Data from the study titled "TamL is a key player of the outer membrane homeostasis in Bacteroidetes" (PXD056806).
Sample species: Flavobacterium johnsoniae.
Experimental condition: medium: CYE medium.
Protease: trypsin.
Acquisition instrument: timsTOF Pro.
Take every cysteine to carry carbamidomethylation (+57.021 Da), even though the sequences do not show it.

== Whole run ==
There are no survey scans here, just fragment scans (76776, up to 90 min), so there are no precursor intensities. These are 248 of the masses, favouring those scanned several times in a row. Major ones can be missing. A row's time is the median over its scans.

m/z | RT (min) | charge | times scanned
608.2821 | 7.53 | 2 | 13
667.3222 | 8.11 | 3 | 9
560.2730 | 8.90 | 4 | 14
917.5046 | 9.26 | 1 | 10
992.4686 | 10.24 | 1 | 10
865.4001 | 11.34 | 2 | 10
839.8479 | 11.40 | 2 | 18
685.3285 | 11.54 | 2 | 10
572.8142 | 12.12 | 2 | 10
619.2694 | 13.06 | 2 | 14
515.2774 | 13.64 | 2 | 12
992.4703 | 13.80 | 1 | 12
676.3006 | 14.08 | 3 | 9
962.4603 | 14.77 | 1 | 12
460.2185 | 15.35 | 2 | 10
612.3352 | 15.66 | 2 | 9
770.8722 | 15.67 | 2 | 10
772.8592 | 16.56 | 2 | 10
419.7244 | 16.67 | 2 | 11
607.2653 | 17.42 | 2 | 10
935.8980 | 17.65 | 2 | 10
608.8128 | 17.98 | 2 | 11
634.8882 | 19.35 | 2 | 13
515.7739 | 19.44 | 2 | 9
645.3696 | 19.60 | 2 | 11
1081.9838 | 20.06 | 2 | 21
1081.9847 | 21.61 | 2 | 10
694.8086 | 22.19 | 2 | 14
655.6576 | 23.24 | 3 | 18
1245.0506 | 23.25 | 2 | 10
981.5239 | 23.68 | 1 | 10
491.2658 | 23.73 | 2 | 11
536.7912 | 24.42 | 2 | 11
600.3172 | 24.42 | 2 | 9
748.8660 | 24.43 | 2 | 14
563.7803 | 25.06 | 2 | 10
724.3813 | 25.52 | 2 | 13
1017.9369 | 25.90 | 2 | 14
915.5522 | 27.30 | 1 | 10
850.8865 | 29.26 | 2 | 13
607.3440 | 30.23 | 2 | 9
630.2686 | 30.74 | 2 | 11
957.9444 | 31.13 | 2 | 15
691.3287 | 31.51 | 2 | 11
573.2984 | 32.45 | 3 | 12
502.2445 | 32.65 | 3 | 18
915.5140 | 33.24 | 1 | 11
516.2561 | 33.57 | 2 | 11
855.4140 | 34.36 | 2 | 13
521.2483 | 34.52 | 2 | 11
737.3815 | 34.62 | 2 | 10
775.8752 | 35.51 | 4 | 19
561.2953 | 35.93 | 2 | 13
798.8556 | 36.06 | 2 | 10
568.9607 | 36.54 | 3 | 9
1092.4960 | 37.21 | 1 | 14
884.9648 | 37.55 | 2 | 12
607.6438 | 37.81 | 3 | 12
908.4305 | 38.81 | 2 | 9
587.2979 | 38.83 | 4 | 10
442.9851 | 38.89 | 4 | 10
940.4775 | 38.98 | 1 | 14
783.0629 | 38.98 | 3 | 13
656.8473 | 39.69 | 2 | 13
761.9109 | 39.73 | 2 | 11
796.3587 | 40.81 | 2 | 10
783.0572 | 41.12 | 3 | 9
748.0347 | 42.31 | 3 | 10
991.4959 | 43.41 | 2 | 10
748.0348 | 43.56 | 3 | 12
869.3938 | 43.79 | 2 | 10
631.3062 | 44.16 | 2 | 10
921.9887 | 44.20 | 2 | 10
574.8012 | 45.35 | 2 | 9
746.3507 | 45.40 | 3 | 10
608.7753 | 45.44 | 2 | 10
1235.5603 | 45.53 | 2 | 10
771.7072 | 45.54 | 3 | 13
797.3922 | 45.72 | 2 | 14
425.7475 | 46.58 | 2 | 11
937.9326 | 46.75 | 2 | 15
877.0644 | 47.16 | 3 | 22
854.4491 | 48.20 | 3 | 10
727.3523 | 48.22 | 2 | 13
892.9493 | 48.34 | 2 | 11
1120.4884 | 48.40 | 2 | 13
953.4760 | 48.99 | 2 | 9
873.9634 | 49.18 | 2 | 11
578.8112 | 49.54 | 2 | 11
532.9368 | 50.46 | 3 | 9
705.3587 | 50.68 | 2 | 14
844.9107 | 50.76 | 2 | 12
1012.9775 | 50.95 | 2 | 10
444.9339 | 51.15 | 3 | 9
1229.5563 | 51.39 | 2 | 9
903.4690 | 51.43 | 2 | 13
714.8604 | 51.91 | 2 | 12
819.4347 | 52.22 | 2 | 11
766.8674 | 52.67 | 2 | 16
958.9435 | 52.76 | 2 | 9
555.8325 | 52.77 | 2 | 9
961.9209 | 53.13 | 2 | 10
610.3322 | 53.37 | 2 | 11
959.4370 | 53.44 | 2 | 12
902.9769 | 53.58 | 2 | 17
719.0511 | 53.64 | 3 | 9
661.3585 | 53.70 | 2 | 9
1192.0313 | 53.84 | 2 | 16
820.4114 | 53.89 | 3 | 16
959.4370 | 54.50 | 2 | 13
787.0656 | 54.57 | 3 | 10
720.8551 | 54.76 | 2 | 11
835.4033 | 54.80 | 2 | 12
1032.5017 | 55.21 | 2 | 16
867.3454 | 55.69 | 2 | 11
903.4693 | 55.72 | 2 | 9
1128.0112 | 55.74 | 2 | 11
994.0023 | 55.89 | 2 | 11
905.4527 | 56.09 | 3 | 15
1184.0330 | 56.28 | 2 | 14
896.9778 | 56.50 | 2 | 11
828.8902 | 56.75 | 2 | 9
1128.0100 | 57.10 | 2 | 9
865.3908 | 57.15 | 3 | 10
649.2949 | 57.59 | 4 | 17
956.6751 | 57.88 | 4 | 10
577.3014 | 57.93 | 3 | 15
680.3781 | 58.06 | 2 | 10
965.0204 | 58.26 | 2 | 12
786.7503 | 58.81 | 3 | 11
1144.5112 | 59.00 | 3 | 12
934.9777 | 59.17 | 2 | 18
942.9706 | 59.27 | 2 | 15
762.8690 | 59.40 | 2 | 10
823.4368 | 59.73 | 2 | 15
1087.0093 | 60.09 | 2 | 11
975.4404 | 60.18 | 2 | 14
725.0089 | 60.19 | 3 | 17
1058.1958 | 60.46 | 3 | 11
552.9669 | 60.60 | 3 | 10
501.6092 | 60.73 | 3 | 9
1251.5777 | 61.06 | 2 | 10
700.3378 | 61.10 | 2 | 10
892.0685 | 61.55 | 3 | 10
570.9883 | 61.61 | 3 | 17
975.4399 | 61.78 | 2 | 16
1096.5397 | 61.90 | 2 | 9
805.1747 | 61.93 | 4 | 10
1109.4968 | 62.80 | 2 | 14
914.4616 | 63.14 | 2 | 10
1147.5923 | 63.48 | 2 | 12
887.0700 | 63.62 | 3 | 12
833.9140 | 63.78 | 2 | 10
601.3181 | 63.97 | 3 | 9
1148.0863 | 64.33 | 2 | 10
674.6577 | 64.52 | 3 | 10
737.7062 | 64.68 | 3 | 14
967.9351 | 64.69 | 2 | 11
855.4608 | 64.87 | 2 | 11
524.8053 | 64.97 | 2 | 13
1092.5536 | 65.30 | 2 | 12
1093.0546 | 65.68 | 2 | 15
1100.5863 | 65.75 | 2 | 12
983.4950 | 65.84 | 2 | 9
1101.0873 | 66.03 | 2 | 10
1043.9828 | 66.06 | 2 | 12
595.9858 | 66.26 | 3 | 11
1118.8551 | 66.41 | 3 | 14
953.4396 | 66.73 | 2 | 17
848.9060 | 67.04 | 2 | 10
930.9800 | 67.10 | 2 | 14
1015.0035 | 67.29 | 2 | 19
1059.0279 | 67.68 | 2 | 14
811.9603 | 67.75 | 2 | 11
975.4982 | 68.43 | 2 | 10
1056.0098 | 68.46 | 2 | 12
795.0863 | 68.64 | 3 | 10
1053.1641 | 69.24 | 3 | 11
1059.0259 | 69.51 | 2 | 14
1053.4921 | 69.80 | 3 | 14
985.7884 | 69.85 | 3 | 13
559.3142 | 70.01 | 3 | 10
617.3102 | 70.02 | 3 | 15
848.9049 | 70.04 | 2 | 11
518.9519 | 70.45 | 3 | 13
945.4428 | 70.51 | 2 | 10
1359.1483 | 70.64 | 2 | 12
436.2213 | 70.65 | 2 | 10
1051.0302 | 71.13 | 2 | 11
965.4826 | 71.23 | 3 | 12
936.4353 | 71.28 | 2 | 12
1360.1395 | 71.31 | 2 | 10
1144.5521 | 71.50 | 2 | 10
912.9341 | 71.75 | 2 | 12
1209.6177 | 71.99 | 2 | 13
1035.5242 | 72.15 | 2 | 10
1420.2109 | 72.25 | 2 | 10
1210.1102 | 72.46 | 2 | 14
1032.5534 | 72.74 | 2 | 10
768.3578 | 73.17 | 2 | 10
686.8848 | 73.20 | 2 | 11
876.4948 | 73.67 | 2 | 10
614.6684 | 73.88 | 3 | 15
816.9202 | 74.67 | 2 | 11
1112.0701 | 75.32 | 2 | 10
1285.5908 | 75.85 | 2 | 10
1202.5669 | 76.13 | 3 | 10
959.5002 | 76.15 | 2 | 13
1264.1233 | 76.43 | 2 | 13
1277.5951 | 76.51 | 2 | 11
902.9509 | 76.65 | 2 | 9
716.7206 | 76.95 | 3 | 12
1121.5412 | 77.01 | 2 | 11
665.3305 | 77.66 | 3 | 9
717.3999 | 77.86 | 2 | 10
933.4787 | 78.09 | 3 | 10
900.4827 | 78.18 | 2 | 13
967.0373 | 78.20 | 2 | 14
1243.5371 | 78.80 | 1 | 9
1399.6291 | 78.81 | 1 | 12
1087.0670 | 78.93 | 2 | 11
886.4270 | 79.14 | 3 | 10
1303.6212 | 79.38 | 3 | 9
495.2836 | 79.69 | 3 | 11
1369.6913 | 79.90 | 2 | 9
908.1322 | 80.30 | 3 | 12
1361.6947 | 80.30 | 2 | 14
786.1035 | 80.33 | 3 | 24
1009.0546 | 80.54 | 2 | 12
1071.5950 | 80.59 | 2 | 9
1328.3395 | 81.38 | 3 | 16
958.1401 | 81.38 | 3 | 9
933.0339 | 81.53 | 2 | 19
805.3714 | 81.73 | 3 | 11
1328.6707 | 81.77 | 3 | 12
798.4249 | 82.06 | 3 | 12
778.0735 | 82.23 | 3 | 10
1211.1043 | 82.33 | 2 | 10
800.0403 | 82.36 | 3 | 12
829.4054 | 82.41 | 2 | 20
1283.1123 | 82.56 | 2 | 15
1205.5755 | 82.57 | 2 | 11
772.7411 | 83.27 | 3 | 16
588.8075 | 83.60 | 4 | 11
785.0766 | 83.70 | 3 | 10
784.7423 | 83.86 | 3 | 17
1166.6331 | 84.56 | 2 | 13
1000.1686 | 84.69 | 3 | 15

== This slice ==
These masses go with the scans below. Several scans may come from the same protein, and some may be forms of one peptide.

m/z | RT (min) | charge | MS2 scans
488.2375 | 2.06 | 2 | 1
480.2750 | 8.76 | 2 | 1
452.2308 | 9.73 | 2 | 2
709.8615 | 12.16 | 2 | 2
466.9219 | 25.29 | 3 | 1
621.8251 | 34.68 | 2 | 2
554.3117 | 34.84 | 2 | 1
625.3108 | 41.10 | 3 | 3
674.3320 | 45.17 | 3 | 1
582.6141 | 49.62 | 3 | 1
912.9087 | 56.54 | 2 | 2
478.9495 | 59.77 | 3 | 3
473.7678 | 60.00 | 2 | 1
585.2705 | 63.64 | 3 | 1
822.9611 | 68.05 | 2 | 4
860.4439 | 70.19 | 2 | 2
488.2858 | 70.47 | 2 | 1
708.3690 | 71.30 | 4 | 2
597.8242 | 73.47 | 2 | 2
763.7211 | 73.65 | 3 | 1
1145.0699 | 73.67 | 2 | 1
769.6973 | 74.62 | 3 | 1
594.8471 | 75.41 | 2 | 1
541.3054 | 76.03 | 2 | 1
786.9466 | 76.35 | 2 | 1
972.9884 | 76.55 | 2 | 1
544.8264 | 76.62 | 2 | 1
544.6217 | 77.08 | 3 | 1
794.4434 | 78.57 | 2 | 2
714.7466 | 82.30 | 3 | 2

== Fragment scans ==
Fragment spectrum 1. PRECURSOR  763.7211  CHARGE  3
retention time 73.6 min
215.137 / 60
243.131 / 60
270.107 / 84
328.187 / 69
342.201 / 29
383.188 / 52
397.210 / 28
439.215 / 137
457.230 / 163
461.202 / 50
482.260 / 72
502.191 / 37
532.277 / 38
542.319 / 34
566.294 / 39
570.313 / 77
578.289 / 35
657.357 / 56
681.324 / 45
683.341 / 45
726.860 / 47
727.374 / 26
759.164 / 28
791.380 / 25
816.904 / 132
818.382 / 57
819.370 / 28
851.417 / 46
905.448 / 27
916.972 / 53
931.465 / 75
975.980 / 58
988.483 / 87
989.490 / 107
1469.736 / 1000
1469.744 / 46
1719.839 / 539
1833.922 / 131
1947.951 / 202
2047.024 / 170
Assignment: EIVDISYPGDIVGLHDTGNFK
Estimated probability: 99%
Close rivals: nothing close
Fragment annotation:
| m/z | ion |
|---|---|
| 215.137 | a2 |
| 243.131 | b2 |
| 270.107 | int. PGD |
| 328.187 | int. IVD |
| 342.201 | b3 |
| 439.215 | b4-H2O |
| 457.230 | b4 |
| 482.260 | int. PGDIV |
| 542.319 | a5 |
| 566.294 | y5 |
| 570.313 | b5 |
| 657.357 | b6 |
| 681.324 | y6 |
| 726.860 | y14-NH3++ |
| 816.904 | y15++ |
| 818.382 | y7 |
| 851.417 | y16-H2O++ |
| 916.972 | y17++ |
| 931.465 | y8 |
| 988.483 | y9 |
| 989.490 | b19-H2O++ |
| 1469.736 | y14 |
| 1719.839 | y16 |
| 1947.951 | y18 |
| 2047.024 | y19 |

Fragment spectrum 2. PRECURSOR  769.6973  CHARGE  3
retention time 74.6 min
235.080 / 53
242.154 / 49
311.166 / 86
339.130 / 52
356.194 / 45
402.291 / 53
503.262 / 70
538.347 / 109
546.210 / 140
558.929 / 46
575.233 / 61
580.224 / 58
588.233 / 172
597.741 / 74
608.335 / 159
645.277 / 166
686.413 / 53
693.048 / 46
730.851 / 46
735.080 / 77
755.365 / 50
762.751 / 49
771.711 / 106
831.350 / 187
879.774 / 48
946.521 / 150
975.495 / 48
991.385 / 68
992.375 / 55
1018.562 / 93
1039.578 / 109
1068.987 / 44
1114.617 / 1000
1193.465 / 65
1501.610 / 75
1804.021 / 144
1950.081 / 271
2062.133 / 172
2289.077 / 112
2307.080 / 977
Assignment: HNMYVADCTTPANFFHLLR
Estimated probability: 90%
Close rivals: nothing close
Fragment annotation:
| m/z | ion |
|---|---|
| 235.080 | b2-NH3 |
| 538.347 | y4 |
| 546.210 | b4 |
| 588.233 | b10-H2O++ |
| 608.335 | y10++ |
| 645.277 | b5 |
| 831.350 | b7 |
| 946.521 | y7 |
| 991.385 | b8 |
| 1114.617 | y9 |
| 1193.465 | b10 |
| 2307.080 | precursor |

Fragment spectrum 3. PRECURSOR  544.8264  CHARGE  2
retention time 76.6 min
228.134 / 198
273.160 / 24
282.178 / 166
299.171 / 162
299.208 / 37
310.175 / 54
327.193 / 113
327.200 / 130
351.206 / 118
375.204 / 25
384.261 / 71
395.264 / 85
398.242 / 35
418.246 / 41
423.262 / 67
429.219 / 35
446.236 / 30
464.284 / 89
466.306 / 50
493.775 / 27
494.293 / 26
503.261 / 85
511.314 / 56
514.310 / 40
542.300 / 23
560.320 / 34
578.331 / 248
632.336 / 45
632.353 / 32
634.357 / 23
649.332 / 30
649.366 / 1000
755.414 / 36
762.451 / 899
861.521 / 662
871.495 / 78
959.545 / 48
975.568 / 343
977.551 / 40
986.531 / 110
Assignment: LNVLANIFGK
Estimated probability: 99%
Close rivals: nothing close
Fragment annotation:
| m/z | ion |
|---|---|
| 228.134 | b2 |
| 299.171 | int. LAN |
| 299.208 | a3 |
| 310.175 | b3-NH3 |
| 327.200 | b3 |
| 351.206 | y3 |
| 375.204 | int. NIF |
| 398.242 | int. NVLA |
| 423.262 | b4-NH3 |
| 446.236 | int. ANIF |
| 464.284 | y4 |
| 494.293 | b5-NH3 |
| 511.314 | b5 |
| 578.331 | y5 |
| 632.336 | y6-NH3 |
| 649.366 | y6 |
| 762.451 | y7 |
| 861.521 | y8 |
| 975.568 | y9 |

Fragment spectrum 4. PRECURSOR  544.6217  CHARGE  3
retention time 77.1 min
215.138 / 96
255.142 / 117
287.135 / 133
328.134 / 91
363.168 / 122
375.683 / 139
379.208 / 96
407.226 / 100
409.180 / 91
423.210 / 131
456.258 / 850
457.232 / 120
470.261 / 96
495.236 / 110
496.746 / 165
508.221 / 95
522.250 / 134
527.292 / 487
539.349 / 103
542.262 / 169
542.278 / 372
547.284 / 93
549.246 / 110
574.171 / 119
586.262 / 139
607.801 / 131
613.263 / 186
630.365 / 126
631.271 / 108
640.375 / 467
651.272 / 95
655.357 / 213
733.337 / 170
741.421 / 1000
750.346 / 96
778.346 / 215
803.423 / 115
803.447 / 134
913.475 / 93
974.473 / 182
Assignment: ELLDCFITIAPSPR
Estimated probability: 90%
Close rivals: nothing close
Fragment annotation:
| m/z | ion |
|---|---|
| 215.138 | a2 |
| 255.142 | y2-NH3 |
| 456.258 | y4 |
| 527.292 | y5 |
| 613.263 | b5-H2O |
| 631.271 | b5 |
| 640.375 | y6 |
| 741.421 | y7 |
| 750.346 | a6 |
| 778.346 | b6 |
| 974.473 | b8-H2O |

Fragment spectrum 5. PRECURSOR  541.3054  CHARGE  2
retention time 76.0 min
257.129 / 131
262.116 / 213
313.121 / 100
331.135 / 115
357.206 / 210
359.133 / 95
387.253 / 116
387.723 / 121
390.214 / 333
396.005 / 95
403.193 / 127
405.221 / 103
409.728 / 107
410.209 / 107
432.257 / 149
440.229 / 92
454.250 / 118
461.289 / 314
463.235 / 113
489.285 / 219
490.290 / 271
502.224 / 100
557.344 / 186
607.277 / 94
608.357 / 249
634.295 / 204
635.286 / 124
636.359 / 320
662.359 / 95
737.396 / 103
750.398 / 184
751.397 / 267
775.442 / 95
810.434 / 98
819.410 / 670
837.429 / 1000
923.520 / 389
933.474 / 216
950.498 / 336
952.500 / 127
Assignment: GKFGVFNSLL
Estimated probability: 99%
Close rivals: nothing close
Fragment annotation:
| m/z | ion |
|---|---|
| 390.214 | b4 |
| 410.209 | b8-H2O++ |
| 461.289 | a5 |
| 489.285 | b5 |
| 608.357 | a6 |
| 636.359 | b6 |
| 750.398 | b7 |
| 819.410 | b8-H2O |
| 837.429 | b8 |
| 933.474 | b9-NH3 |
| 950.498 | b9 |

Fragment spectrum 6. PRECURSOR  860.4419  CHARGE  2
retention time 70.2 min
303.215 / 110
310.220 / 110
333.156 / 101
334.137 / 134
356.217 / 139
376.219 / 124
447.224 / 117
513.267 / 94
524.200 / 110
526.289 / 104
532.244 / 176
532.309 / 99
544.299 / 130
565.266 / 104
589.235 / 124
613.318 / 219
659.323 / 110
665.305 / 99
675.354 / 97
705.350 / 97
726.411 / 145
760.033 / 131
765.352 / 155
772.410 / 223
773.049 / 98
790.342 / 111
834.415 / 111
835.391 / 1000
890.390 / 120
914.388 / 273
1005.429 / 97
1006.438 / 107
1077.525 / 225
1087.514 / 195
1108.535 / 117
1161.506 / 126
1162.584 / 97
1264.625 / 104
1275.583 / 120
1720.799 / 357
Assignment: ELITSVEIPDNNFTK
Estimated probability: 90%
Close rivals: nothing close
Fragment annotation:
| m/z | ion |
|---|---|
| 356.217 | b3 |
| 526.289 | b5-H2O |
| 544.299 | b5 |
| 772.410 | b7 |
| 835.391 | y7 |
| 1077.525 | y9 |

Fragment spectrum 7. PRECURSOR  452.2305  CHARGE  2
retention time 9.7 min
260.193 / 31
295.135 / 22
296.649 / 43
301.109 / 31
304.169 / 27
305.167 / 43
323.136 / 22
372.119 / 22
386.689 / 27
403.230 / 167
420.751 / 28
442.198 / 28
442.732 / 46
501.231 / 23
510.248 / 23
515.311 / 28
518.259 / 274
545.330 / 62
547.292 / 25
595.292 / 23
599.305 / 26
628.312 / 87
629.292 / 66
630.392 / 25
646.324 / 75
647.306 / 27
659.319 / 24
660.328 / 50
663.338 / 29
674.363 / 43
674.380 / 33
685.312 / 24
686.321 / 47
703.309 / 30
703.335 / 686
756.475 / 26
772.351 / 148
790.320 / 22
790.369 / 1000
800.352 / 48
Assignment: ISGQDVER
Estimated probability: 99%
Close rivals: nothing close
Fragment annotation:
| m/z | ion |
|---|---|
| 386.689 | y7-H2O++ |
| 403.230 | y3 |
| 501.231 | b5 |
| 518.259 | y4 |
| 628.312 | y5-H2O |
| 629.292 | y5-NH3 |
| 646.324 | y5 |
| 703.335 | y6 |
| 772.351 | y7-H2O |
| 790.369 | y7 |

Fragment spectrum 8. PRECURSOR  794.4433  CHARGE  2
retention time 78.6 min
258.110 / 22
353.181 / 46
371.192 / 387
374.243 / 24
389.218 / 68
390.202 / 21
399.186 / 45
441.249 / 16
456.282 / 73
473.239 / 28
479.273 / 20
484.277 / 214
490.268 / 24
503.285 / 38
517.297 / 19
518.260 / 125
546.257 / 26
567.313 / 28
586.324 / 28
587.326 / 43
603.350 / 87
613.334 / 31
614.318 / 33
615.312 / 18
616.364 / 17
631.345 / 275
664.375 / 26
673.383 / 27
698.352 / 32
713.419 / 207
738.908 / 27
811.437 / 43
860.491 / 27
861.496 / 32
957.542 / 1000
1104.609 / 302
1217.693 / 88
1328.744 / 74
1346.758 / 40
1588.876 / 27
Assignment: IEQLFPFPVEQIK
Estimated probability: 99%
Close rivals: nothing close
Fragment annotation:
| m/z | ion |
|---|---|
| 258.110 | int. EQ |
| 353.181 | b3-H2O |
| 371.192 | b3 |
| 389.218 | int. QLF |
| 441.249 | int. PFPV |
| 456.282 | a4 |
| 473.239 | int. FPVE |
| 479.273 | y8++ |
| 484.277 | b4 |
| 517.297 | y4 |
| 518.260 | int. EQLF |
| 567.313 | int. PVEQI |
| 603.350 | a5 |
| 613.334 | b5-H2O |
| 614.318 | b5-NH3 |
| 616.364 | y5 |
| 631.345 | b5 |
| 664.375 | y11-H2O++ |
| 673.383 | y11++ |
| 698.352 | int. PFPVEQ |
| 713.419 | y6 |
| 860.491 | y7 |
| 957.542 | y8 |
| 1104.609 | y9 |
| 1217.693 | y10 |

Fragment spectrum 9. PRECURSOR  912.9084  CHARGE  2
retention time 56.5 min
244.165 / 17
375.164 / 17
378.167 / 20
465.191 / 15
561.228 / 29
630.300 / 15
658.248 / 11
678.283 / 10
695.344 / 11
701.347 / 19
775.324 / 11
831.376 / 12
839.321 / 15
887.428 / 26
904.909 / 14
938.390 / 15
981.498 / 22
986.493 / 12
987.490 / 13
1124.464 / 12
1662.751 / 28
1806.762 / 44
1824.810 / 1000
Assignment: YPNADDYVWAQEEPK
Estimated probability: 90%
Close rivals: nothing close
Fragment annotation:
| m/z | ion |
|---|---|
| 244.165 | y2 |
| 375.164 | b3 |
| 561.228 | b5 |
| 658.248 | b6-H2O |
| 701.347 | y6 |
| 831.376 | y14++ |
| 839.321 | b7 |
| 887.428 | y7 |
| 938.390 | b8 |
| 986.493 | y8 |
| 987.490 | y8 M+1 |
| 1124.464 | b9 |
| 1824.810 | precursor |

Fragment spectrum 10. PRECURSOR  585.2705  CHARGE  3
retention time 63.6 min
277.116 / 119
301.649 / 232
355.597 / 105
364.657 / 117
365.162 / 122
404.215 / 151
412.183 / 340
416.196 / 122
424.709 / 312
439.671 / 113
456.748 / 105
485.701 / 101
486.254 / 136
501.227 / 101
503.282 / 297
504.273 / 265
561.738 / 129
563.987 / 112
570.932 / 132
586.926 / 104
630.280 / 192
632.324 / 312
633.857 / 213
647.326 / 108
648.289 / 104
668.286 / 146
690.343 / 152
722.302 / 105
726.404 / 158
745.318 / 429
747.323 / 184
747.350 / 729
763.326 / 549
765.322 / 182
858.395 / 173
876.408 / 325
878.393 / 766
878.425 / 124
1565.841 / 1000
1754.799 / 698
Assignment: EGKDAFDLMDEVEQK
Estimated probability: 99%
Close rivals: nothing close
Fragment annotation:
| m/z | ion |
|---|---|
| 404.215 | y3 |
| 412.183 | b4-H2O |
| 486.254 | y4-NH3 |
| 501.227 | b5 |
| 503.282 | y4 |
| 561.738 | b10++ |
| 630.280 | b6-H2O |
| 632.324 | y5 |
| 745.318 | b7-H2O |
| 747.350 | y6 |
| 763.326 | b7 |
| 858.395 | b8-H2O |
| 876.408 | b8 |
| 878.393 | y7 |

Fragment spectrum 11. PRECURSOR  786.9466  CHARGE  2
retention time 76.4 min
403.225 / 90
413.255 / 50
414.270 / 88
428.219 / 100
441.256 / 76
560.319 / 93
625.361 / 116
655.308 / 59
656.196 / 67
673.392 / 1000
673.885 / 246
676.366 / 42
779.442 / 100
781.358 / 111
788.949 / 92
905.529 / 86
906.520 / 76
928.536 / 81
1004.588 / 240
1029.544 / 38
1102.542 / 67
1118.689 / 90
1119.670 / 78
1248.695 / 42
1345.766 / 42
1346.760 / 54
Assignment: NIPMIVFINKLDR
Estimated probability: 99%
Close rivals: nothing close
Fragment annotation:
| m/z | ion |
|---|---|
| 403.225 | y3 |
| 441.256 | int. PMIV |
| 673.392 | y11++ |
| 905.529 | y7 |
| 928.536 | b8 |
| 1004.588 | y8 |
| 1248.695 | y10 |
| 1345.766 | y11 |
| 1346.760 | y11 M+1 |

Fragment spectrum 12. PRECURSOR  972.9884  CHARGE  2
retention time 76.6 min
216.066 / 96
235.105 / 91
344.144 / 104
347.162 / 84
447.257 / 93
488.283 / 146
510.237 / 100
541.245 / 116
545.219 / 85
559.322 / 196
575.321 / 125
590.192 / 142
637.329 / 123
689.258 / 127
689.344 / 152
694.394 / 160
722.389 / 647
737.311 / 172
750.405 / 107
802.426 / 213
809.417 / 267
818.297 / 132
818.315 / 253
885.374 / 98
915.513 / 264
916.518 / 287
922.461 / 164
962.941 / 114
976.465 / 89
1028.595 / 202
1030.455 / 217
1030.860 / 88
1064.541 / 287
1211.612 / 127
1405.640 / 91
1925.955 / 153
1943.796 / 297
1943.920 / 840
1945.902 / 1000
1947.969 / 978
Assignment: VEDSEEEVILLDAIENK
Estimated probability: 90%
Close rivals: nothing close
Fragment annotation:
| m/z | ion |
|---|---|
| 344.144 | b3 |
| 689.258 | b6 |
| 689.344 | y6 |
| 802.426 | y7 |
| 818.297 | b7 |
| 915.513 | y8 |
| 916.518 | y8 M+1 |
| 1028.595 | y9 |
| 1030.455 | b9 |

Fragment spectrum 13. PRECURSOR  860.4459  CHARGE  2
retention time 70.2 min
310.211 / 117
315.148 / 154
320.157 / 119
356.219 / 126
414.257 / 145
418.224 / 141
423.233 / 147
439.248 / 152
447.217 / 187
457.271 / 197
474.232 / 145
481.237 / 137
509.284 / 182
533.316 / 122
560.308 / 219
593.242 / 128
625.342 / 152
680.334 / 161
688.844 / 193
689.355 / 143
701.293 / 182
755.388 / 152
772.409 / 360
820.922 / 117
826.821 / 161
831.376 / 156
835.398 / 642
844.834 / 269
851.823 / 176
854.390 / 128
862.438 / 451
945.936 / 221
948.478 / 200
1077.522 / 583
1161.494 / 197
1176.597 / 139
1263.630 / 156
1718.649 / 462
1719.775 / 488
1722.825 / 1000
Same precursor as scan 6 and at about the same time. Recurring here: scan 6's b3, b7, y7 and y9.
Assignment: ELITSVEIPDNNFTK
Estimated probability: 90%
Close rivals: nothing close
Fragment annotation:
| m/z | ion |
|---|---|
| 356.219 | b3 |
| 439.248 | b4-H2O |
| 457.271 | b4 |
| 772.409 | b7 |
| 835.398 | y7 |
| 948.478 | y8 |
| 1077.522 | y9 |
| 1176.597 | y10 |
| 1263.630 | y11 |

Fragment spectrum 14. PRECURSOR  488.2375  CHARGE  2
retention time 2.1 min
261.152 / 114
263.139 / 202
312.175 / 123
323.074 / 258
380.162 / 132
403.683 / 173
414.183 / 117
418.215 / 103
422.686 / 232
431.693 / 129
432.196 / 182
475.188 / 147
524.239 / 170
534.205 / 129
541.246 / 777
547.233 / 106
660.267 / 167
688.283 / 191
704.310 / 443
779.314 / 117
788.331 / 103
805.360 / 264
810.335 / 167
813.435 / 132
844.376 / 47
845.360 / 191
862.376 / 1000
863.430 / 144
Assignment: IGTYNDHR
Estimated probability: 99%
Close rivals: nothing close
Fragment annotation:
| m/z | ion |
|---|---|
| 312.175 | y2 |
| 422.686 | y7-H2O++ |
| 431.693 | y7++ |
| 541.246 | y4 |
| 704.310 | y5 |
| 788.331 | y6-NH3 |
| 805.360 | y6 |
| 862.376 | y7 |

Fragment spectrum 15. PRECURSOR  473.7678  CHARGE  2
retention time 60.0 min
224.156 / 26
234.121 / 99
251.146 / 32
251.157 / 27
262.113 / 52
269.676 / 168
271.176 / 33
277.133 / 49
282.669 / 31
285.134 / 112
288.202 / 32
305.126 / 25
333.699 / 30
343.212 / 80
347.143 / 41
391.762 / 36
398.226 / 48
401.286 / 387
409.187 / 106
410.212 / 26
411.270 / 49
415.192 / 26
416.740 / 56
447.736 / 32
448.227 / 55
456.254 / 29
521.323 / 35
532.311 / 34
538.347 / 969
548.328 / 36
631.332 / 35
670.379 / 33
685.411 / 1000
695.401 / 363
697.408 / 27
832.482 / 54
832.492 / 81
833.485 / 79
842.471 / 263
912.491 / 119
Assignment: NFFHLLR
Estimated probability: 99%
Close rivals: nothing close
Fragment annotation:
| m/z | ion |
|---|---|
| 234.121 | a2 |
| 269.676 | y4++ |
| 271.176 | y2-NH3 |
| 285.134 | int. FH |
| 288.202 | y2 |
| 343.212 | y5++ |
| 401.286 | y3 |
| 409.187 | b3 |
| 416.740 | y6++ |
| 521.323 | y4-NH3 |
| 538.347 | y4 |
| 685.411 | y5 |
| 832.482 | y6 |

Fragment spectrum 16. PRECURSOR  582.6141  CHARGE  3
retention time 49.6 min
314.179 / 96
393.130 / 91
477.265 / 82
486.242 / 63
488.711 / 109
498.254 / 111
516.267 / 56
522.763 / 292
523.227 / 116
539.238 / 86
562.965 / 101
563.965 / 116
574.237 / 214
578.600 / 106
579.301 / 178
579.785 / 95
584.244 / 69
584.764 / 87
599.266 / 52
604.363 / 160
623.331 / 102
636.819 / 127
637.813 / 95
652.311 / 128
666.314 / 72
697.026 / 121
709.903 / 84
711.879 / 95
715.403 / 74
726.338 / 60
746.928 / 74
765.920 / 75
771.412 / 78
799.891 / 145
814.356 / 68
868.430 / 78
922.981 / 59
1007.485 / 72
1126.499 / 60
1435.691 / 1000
Assignment: FYYDIVAERENNGR
Estimated probability: 90%
Close rivals: nothing close
Fragment annotation:
| m/z | ion |
|---|---|
| 522.763 | y9++ |
| 579.301 | y10++ |
| 636.819 | y11++ |
| 1435.691 | y12 |

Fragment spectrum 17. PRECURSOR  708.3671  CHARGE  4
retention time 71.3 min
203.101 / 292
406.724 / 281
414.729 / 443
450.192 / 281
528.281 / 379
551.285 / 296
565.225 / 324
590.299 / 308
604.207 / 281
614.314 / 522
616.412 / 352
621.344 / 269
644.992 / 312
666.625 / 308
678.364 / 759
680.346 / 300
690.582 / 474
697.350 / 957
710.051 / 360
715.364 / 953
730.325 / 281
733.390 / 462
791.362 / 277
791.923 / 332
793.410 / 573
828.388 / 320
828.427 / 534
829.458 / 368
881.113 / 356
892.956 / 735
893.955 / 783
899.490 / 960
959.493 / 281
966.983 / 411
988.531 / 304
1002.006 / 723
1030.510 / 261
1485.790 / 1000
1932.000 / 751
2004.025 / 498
Assignment: KNIEETIAFSDVQNNPELDKIVGEK
Estimated probability: 90%
Close rivals: nothing close
Fragment annotation:
| m/z | ion |
|---|---|
| 414.729 | b7++ |
| 528.281 | y14+++ |
| 614.314 | b5 |
| 621.344 | y11++ |
| 678.364 | y12++ |
| 697.350 | b6-H2O |
| 715.364 | b6 |
| 733.390 | y13-H2O++ |
| 791.923 | y14++ |
| 892.956 | y16++ |
| 899.490 | b8 |
| 1002.006 | y18++ |
| 1932.000 | y17 |

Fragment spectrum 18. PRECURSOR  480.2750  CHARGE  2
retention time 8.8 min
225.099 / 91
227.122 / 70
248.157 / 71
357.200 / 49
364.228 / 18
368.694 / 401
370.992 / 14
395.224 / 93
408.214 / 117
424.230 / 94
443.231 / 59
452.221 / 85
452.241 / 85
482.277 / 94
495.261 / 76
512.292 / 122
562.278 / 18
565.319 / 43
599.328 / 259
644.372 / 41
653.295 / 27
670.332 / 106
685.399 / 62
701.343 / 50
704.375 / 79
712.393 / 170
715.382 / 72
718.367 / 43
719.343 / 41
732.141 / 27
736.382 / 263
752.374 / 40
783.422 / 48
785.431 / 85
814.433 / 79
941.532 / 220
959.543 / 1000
Assignment: TRGHLFTK
Estimated probability: 90%
Close rivals: nothing close
Fragment annotation:
| m/z | ion |
|---|---|
| 248.157 | y2 |
| 395.224 | y3 |
| 452.241 | b4 |
| 565.319 | b5 |
| 712.393 | b6 |
| 959.543 | precursor |

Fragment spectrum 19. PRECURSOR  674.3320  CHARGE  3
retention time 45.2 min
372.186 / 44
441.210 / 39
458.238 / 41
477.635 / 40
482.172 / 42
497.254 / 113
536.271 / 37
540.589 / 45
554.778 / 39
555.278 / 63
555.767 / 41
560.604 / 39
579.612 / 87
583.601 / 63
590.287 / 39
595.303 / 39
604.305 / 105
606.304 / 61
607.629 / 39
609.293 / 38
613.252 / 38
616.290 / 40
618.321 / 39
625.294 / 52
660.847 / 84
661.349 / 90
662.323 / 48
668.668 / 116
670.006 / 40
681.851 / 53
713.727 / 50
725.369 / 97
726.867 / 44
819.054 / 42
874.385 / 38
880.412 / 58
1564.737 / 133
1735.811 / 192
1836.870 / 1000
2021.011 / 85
Assignment: ALTGNDEIVDIHHAGTAMR
Estimated probability: 99%
Close rivals: nothing close
Fragment annotation:
| m/z | ion |
|---|---|
| 372.186 | y7++ |
| 497.254 | y9++ |
| 554.778 | y10++ |
| 595.303 | y11-H2O++ |
| 604.305 | y11++ |
| 606.304 | y6 |
| 660.847 | y12++ |
| 661.349 | y12++ M+1 |
| 668.668 | precursor-NH3+++ |
| 725.369 | y13++ |
| 880.412 | y8 |
| 1735.811 | y16 |
| 1836.870 | y17 |

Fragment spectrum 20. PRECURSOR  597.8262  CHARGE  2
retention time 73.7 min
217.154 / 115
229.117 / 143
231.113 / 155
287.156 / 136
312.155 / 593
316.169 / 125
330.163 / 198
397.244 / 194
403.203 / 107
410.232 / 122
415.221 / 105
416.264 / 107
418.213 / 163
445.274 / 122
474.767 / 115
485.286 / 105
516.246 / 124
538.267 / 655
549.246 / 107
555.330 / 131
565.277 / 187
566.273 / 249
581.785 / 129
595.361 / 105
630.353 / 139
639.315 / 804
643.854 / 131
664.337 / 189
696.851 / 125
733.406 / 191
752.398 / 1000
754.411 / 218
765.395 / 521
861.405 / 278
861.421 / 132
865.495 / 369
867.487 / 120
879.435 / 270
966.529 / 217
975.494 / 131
Assignment: DLTIITPFM(ox)K
Estimated probability: 99%
Close rivals: nothing close
Fragment annotation:
| m/z | ion |
|---|---|
| 229.117 | b2 |
| 312.155 | b3-H2O |
| 330.163 | b3 |
| 474.767 | y8-H2O++ |
| 538.267 | y4 |
| 639.315 | y5 |
| 752.398 | y6 |
| 966.529 | y8 |

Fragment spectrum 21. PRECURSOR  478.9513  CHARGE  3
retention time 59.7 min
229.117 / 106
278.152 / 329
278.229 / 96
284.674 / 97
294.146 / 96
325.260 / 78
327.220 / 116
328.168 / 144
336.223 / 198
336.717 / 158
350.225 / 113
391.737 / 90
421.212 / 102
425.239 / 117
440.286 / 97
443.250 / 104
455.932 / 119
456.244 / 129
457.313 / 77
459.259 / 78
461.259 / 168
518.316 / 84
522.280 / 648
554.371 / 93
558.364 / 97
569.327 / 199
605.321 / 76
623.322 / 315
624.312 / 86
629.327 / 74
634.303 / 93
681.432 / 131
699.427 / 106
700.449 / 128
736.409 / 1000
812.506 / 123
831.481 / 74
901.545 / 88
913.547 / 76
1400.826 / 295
Assignment: KKDLTIITPFMK
Estimated probability: 90%
Close rivals: nothing close
Fragment annotation:
| m/z | ion |
|---|---|
| 229.117 | int. DL |
| 278.152 | y2 |
| 284.674 | b5-H2O++ |
| 350.225 | b6++ |
| 443.250 | int. DLTI |
| 459.259 | int. ITPF |
| 522.280 | y4 |
| 569.327 | b5-NH3 |
| 605.321 | y5-H2O |
| 623.322 | y5 |
| 681.432 | b6-H2O |
| 699.427 | b6 |
| 736.409 | y6 |
| 831.481 | y7-H2O |

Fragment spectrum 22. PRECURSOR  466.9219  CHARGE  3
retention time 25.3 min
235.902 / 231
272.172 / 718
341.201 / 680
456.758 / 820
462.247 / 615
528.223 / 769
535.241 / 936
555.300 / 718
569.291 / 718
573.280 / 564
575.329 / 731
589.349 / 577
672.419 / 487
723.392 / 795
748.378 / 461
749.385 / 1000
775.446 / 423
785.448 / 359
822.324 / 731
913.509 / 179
Assignment: RTFGIISHPDAGK
Estimated probability: 90%
Close rivals: nothing close
Fragment annotation:
| m/z | ion |
|---|---|
| 456.758 | b8++ |
| 462.247 | b4 |
| 575.329 | b5 |
| 775.446 | b7 |

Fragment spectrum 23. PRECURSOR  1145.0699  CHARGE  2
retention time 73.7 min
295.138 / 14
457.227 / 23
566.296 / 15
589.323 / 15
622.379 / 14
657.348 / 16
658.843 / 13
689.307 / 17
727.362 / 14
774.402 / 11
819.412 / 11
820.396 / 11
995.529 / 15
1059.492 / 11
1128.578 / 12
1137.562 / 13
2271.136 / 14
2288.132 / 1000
Same neutral mass as scan 1, in a different charge state and at about the same time. Recurring here: that scan's b4, b6 and y5.
Assignment: EIVDISYPGDIVGLHDTGNFK
Estimated probability: 60%
Close rivals: nothing close
Fragment annotation:
| m/z | ion |
|---|---|
| 457.227 | b4 |
| 566.296 | y5 |
| 657.348 | b6 |
| 820.396 | b7 |

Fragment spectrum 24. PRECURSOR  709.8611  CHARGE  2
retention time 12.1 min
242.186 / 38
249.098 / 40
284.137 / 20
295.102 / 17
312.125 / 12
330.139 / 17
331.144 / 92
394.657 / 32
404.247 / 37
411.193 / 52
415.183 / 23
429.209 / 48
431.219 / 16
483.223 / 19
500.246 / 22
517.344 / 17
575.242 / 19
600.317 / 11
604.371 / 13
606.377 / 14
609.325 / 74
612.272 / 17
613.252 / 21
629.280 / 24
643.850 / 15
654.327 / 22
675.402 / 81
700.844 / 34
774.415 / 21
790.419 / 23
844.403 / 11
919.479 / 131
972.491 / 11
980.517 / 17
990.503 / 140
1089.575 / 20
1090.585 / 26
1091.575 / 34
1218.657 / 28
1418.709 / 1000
Assignment: NSQVAEDASIKEK
Estimated probability: 99%
Close rivals: nothing close
Fragment annotation:
| m/z | ion |
|---|---|
| 312.125 | b3-H2O |
| 330.139 | b3 |
| 404.247 | y3 |
| 411.193 | b4-H2O |
| 415.183 | int. VAED |
| 429.209 | b4 |
| 483.223 | b5-NH3 |
| 500.246 | b5 |
| 517.344 | y4 |
| 600.317 | y11-H2O++ |
| 604.371 | y5 |
| 609.325 | y11++ |
| 612.272 | b6-NH3 |
| 629.280 | b6 |
| 675.402 | y6 |
| 700.844 | precursor-H2O++ |
| 790.419 | y7 |
| 919.479 | y8 |
| 972.491 | y9-H2O |
| 990.503 | y9 |
| 1089.575 | y10 |
| 1090.585 | y10 M+1 |
| 1418.709 | precursor |

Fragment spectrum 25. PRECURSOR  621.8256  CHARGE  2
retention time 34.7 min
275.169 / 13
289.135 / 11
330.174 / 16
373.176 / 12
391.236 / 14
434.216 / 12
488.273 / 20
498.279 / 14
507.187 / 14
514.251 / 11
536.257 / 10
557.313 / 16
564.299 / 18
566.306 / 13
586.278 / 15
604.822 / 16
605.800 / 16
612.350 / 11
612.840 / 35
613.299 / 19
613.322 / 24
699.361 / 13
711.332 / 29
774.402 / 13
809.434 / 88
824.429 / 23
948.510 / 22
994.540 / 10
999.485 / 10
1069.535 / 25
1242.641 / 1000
Assignment: TFGIISHPDAGK
Estimated probability: 90%
Close rivals: nothing close
Fragment annotation:
| m/z | ion |
|---|---|
| 275.169 | y3 |
| 373.176 | y4-NH3 |
| 613.322 | precursor-NH3++ |
| 711.332 | y7 |
| 824.429 | y8 |
| 994.540 | y10 |
| 1242.641 | precursor |

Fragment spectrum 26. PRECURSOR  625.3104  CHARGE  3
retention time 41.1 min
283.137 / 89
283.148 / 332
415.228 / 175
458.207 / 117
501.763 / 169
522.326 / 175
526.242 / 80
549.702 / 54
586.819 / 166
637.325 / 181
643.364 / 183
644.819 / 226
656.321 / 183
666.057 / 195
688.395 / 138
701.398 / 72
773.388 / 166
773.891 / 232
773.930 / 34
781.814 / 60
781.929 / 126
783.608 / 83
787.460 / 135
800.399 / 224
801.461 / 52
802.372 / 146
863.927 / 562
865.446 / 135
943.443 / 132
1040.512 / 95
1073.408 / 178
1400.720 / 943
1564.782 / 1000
Assignment: FYYDIVAERENNGRK
Estimated probability: 90%
Close rivals: nothing close
Fragment annotation:
| m/z | ion |
|---|---|
| 283.148 | a2 |
| 501.763 | y8++ |
| 586.819 | y10++ |
| 643.364 | y11++ |
| 773.388 | y13-H2O++ |
| 773.891 | y13-NH3++ |
| 863.927 | y14++ |
| 1400.720 | y12 |

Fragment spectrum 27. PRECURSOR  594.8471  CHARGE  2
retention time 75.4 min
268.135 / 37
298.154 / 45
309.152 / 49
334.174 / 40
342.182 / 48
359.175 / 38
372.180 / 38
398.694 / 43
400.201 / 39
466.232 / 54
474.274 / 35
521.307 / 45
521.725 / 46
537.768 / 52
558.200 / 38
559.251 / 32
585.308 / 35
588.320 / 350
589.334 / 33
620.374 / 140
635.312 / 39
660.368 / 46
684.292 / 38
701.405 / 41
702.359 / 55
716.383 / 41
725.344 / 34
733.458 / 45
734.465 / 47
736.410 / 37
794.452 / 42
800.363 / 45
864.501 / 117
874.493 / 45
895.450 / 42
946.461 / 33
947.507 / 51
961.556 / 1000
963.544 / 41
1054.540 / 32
Relative to scan 11, the neutral mass is about 384.20 Da lighter. Shifted by that mass: that scan's y8 to 620.374 (y5 here), y10 to 864.501 (y7 here), y11 to 961.556 (y8 here).
Assignment: NIPMIVFINK
Estimated probability: 99%
Close rivals: nothing close
Fragment annotation:
| m/z | ion |
|---|---|
| 342.182 | int. IPM |
| 521.307 | y4 |
| 588.320 | int. PMIVF |
| 620.374 | y5 |
| 701.405 | int. PMIVFI |
| 733.458 | y6 |
| 864.501 | y7 |
| 961.556 | y8 |

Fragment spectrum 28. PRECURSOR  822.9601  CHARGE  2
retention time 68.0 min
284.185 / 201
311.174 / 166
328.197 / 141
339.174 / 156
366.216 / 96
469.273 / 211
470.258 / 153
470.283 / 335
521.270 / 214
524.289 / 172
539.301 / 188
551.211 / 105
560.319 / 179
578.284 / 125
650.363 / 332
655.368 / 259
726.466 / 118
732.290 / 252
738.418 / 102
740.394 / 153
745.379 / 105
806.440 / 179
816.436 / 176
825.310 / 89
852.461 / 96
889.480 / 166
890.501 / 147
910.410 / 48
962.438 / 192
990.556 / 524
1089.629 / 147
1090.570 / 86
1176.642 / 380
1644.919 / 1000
Assignment: LGANISVTNDSLTLVK
Estimated probability: 60%
Close rivals: nothing close
Fragment annotation:
| m/z | ion |
|---|---|
| 469.273 | b5 |
| 655.368 | b7 |
| 738.418 | b8-H2O |
| 852.461 | b9-H2O |
| 990.556 | y9 |
| 1089.629 | y10 |
| 1176.642 | y11 |
| 1644.919 | precursor |

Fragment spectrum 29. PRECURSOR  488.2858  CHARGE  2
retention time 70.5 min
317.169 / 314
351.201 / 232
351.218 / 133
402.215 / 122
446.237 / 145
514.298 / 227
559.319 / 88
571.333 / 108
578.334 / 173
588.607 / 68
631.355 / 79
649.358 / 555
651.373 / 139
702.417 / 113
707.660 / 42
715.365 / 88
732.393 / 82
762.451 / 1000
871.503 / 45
Relative to scan 3, the neutral mass is about 113.08 Da lighter. Recurring here: scan 3's y3, y5, y6 and y7.
Assignment: NVLANIFGK
Estimated probability: 99%
Close rivals: nothing close
Fragment annotation:
| m/z | ion |
|---|---|
| 351.201 | y3 |
| 446.237 | int. ANIF |
| 578.334 | y5 |
| 649.358 | y6 |
| 762.451 | y7 |

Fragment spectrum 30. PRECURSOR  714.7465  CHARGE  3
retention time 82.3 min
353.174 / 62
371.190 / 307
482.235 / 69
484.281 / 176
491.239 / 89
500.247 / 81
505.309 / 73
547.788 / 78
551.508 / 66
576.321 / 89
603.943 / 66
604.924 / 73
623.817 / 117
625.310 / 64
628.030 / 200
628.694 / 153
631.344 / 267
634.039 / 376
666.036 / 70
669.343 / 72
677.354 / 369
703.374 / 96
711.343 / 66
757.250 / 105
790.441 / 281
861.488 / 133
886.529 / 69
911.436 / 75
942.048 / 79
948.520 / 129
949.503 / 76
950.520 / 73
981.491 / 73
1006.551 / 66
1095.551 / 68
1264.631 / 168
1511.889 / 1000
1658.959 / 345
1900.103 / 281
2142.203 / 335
Against scan 8, the neutral mass is about 554.35 Da heavier. The peaks in common include scan 8's b3, b4 and b5. Moved by the same mass: that scan's y8 to 1511.889 (y13 here), y9 to 1658.959 (y14 here).
Assignment: IEQLFPFPVEQIKEIIAK
Estimated probability: 60%
Close rivals: nothing close
Fragment annotation:
| m/z | ion |
|---|---|
| 371.190 | b3 |
| 484.281 | b4 |
| 631.344 | b5 |
| 634.039 | y16+++ |
| 886.529 | y15++ |
| 942.048 | y16-NH3++ |
| 1006.551 | y17-NH3++ |
| 1511.889 | y13 |
| 1658.959 | y14 |
| 1900.103 | y16 |

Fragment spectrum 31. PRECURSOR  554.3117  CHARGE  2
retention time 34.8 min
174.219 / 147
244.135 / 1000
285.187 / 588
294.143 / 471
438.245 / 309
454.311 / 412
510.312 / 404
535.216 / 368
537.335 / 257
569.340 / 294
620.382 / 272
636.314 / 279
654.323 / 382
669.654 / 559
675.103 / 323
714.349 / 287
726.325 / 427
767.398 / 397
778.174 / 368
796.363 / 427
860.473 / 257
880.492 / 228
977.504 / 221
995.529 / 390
Assignment: INILDTPGHK
Estimated probability: 99%
Close rivals: nothing close
Fragment annotation:
| m/z | ion |
|---|---|
| 438.245 | y4 |
| 454.311 | b4 |
| 569.340 | b5 |
| 636.314 | y6-H2O |
| 654.323 | y6 |
| 767.398 | y7 |
| 880.492 | y8 |
| 977.504 | y9-NH3 |

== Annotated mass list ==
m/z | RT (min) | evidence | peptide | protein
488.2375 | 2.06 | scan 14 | IGTYNDHR | aroA
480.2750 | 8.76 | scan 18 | TRGHLFTK | oxoglutarate dehydrogenase (succinyl-transferring) (A0A1M6QCM0)
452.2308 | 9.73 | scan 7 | ISGQDVER | oxoglutarate dehydrogenase (succinyl-transferring) (A0A1M6QCM0)
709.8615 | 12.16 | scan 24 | NSQVAEDASIKEK | Molybdopterin dehydrogenase, FAD-binding (A5FC65)
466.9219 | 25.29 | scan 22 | RTFGIISHPDAGK | prfC
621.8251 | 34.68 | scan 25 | TFGIISHPDAGK | prfC
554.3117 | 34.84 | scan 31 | INILDTPGHK | prfC
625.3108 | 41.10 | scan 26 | FYYDIVAERENNGRK | oxoglutarate dehydrogenase (succinyl-transferring) (A0A1M6QCM0)
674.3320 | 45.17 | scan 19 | ALTGNDEIVDIHHAGTAMR | aroA
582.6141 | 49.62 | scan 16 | FYYDIVAERENNGR | oxoglutarate dehydrogenase (succinyl-transferring) (A0A1M6QCM0)
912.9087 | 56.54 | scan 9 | YPNADDYVWAQEEPK | oxoglutarate dehydrogenase (succinyl-transferring) (A0A1M6QCM0)
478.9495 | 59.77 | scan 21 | KKDLTIITPFMK | oxoglutarate dehydrogenase (succinyl-transferring) (A0A1M6QCM0)
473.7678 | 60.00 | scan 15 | NFFHLLR | oxoglutarate dehydrogenase (succinyl-transferring) (A0A1M6QCM0)
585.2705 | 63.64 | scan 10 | EGKDAFDLMDEVEQK | prfC
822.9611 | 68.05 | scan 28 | LGANISVTNDSLTLVK (uncertain) | aroA, if the peptide is right
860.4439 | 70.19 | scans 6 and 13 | ELITSVEIPDNNFTK | Molybdopterin dehydrogenase, FAD-binding (A5FC65)
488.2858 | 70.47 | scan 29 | NVLANIFGK | oxoglutarate dehydrogenase (succinyl-transferring) (A0A1M6QCM0)
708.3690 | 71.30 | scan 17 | KNIEETIAFSDVQNNPELDKIVGEK | prfC
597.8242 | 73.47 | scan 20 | DLTIITPFM(ox)K | oxoglutarate dehydrogenase (succinyl-transferring) (A0A1M6QCM0)
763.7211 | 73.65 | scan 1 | EIVDISYPGDIVGLHDTGNFK | prfC
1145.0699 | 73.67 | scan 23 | EIVDISYPGDIVGLHDTGNFK (uncertain) | prfC, if the peptide is right
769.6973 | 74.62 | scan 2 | HNMYVADCTTPANFFHLLR | oxoglutarate dehydrogenase (succinyl-transferring) (A0A1M6QCM0)
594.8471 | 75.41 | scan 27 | NIPMIVFINK | prfC
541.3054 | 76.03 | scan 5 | GKFGVFNSLL | oxoglutarate dehydrogenase (succinyl-transferring) (A0A1M6QCM0)
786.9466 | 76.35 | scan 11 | NIPMIVFINKLDR | prfC
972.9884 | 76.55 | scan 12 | VEDSEEEVILLDAIENK | oxoglutarate dehydrogenase (succinyl-transferring) (A0A1M6QCM0)
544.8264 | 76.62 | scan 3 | LNVLANIFGK | oxoglutarate dehydrogenase (succinyl-transferring) (A0A1M6QCM0)
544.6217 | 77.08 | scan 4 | ELLDCFITIAPSPR | prfC
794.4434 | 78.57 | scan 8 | IEQLFPFPVEQIK | oxoglutarate dehydrogenase (succinyl-transferring) (A0A1M6QCM0)
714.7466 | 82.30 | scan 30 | IEQLFPFPVEQIKEIIAK (uncertain) | oxoglutarate dehydrogenase (succinyl-transferring) (A0A1M6QCM0), if the peptide is right

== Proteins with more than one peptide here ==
- Scans 1, 4, 10, 11, 17, 22, 25, 27 and 31: 9 peptides of Peptide chain release factor 3 (prfC, A0A1M6S857). These scans cover residues 11-23, 81-90, 131-158, 196-220, 265-278 and 352-372 of its 530 residues. Scan 23 may belong here too.
- Scans 2, 3, 5, 7, 8, 9, 12, 15, 16, 18, 20, 21, 26 and 29: 14 peptides of oxoglutarate dehydrogenase (succinyl-transferring) (SAMN05444388_101694, A0A1M6QCM0). These scans cover residues 89-96, 252-261, 511-522, 607-614, 626-642, 644-653, 738-756, 817-831, 838-850 and 856-870 of its 924 residues. Scan 30 may belong here too.
- Scans 6, 13 and 24: 2 peptides of Molybdopterin dehydrogenase, FAD-binding (Fjoh_4201, A5FC65). These scans cover residues 74-86 and 209-223 of its 326 residues.
- Scans 14 and 19: 2 peptides of 3-phosphoshikimate 1-carboxyvinyltransferase (aroA, A0A1M5T8M1). These scans cover residues 57-75 and 359-366 of its 409 residues. Scan 28 may belong here too.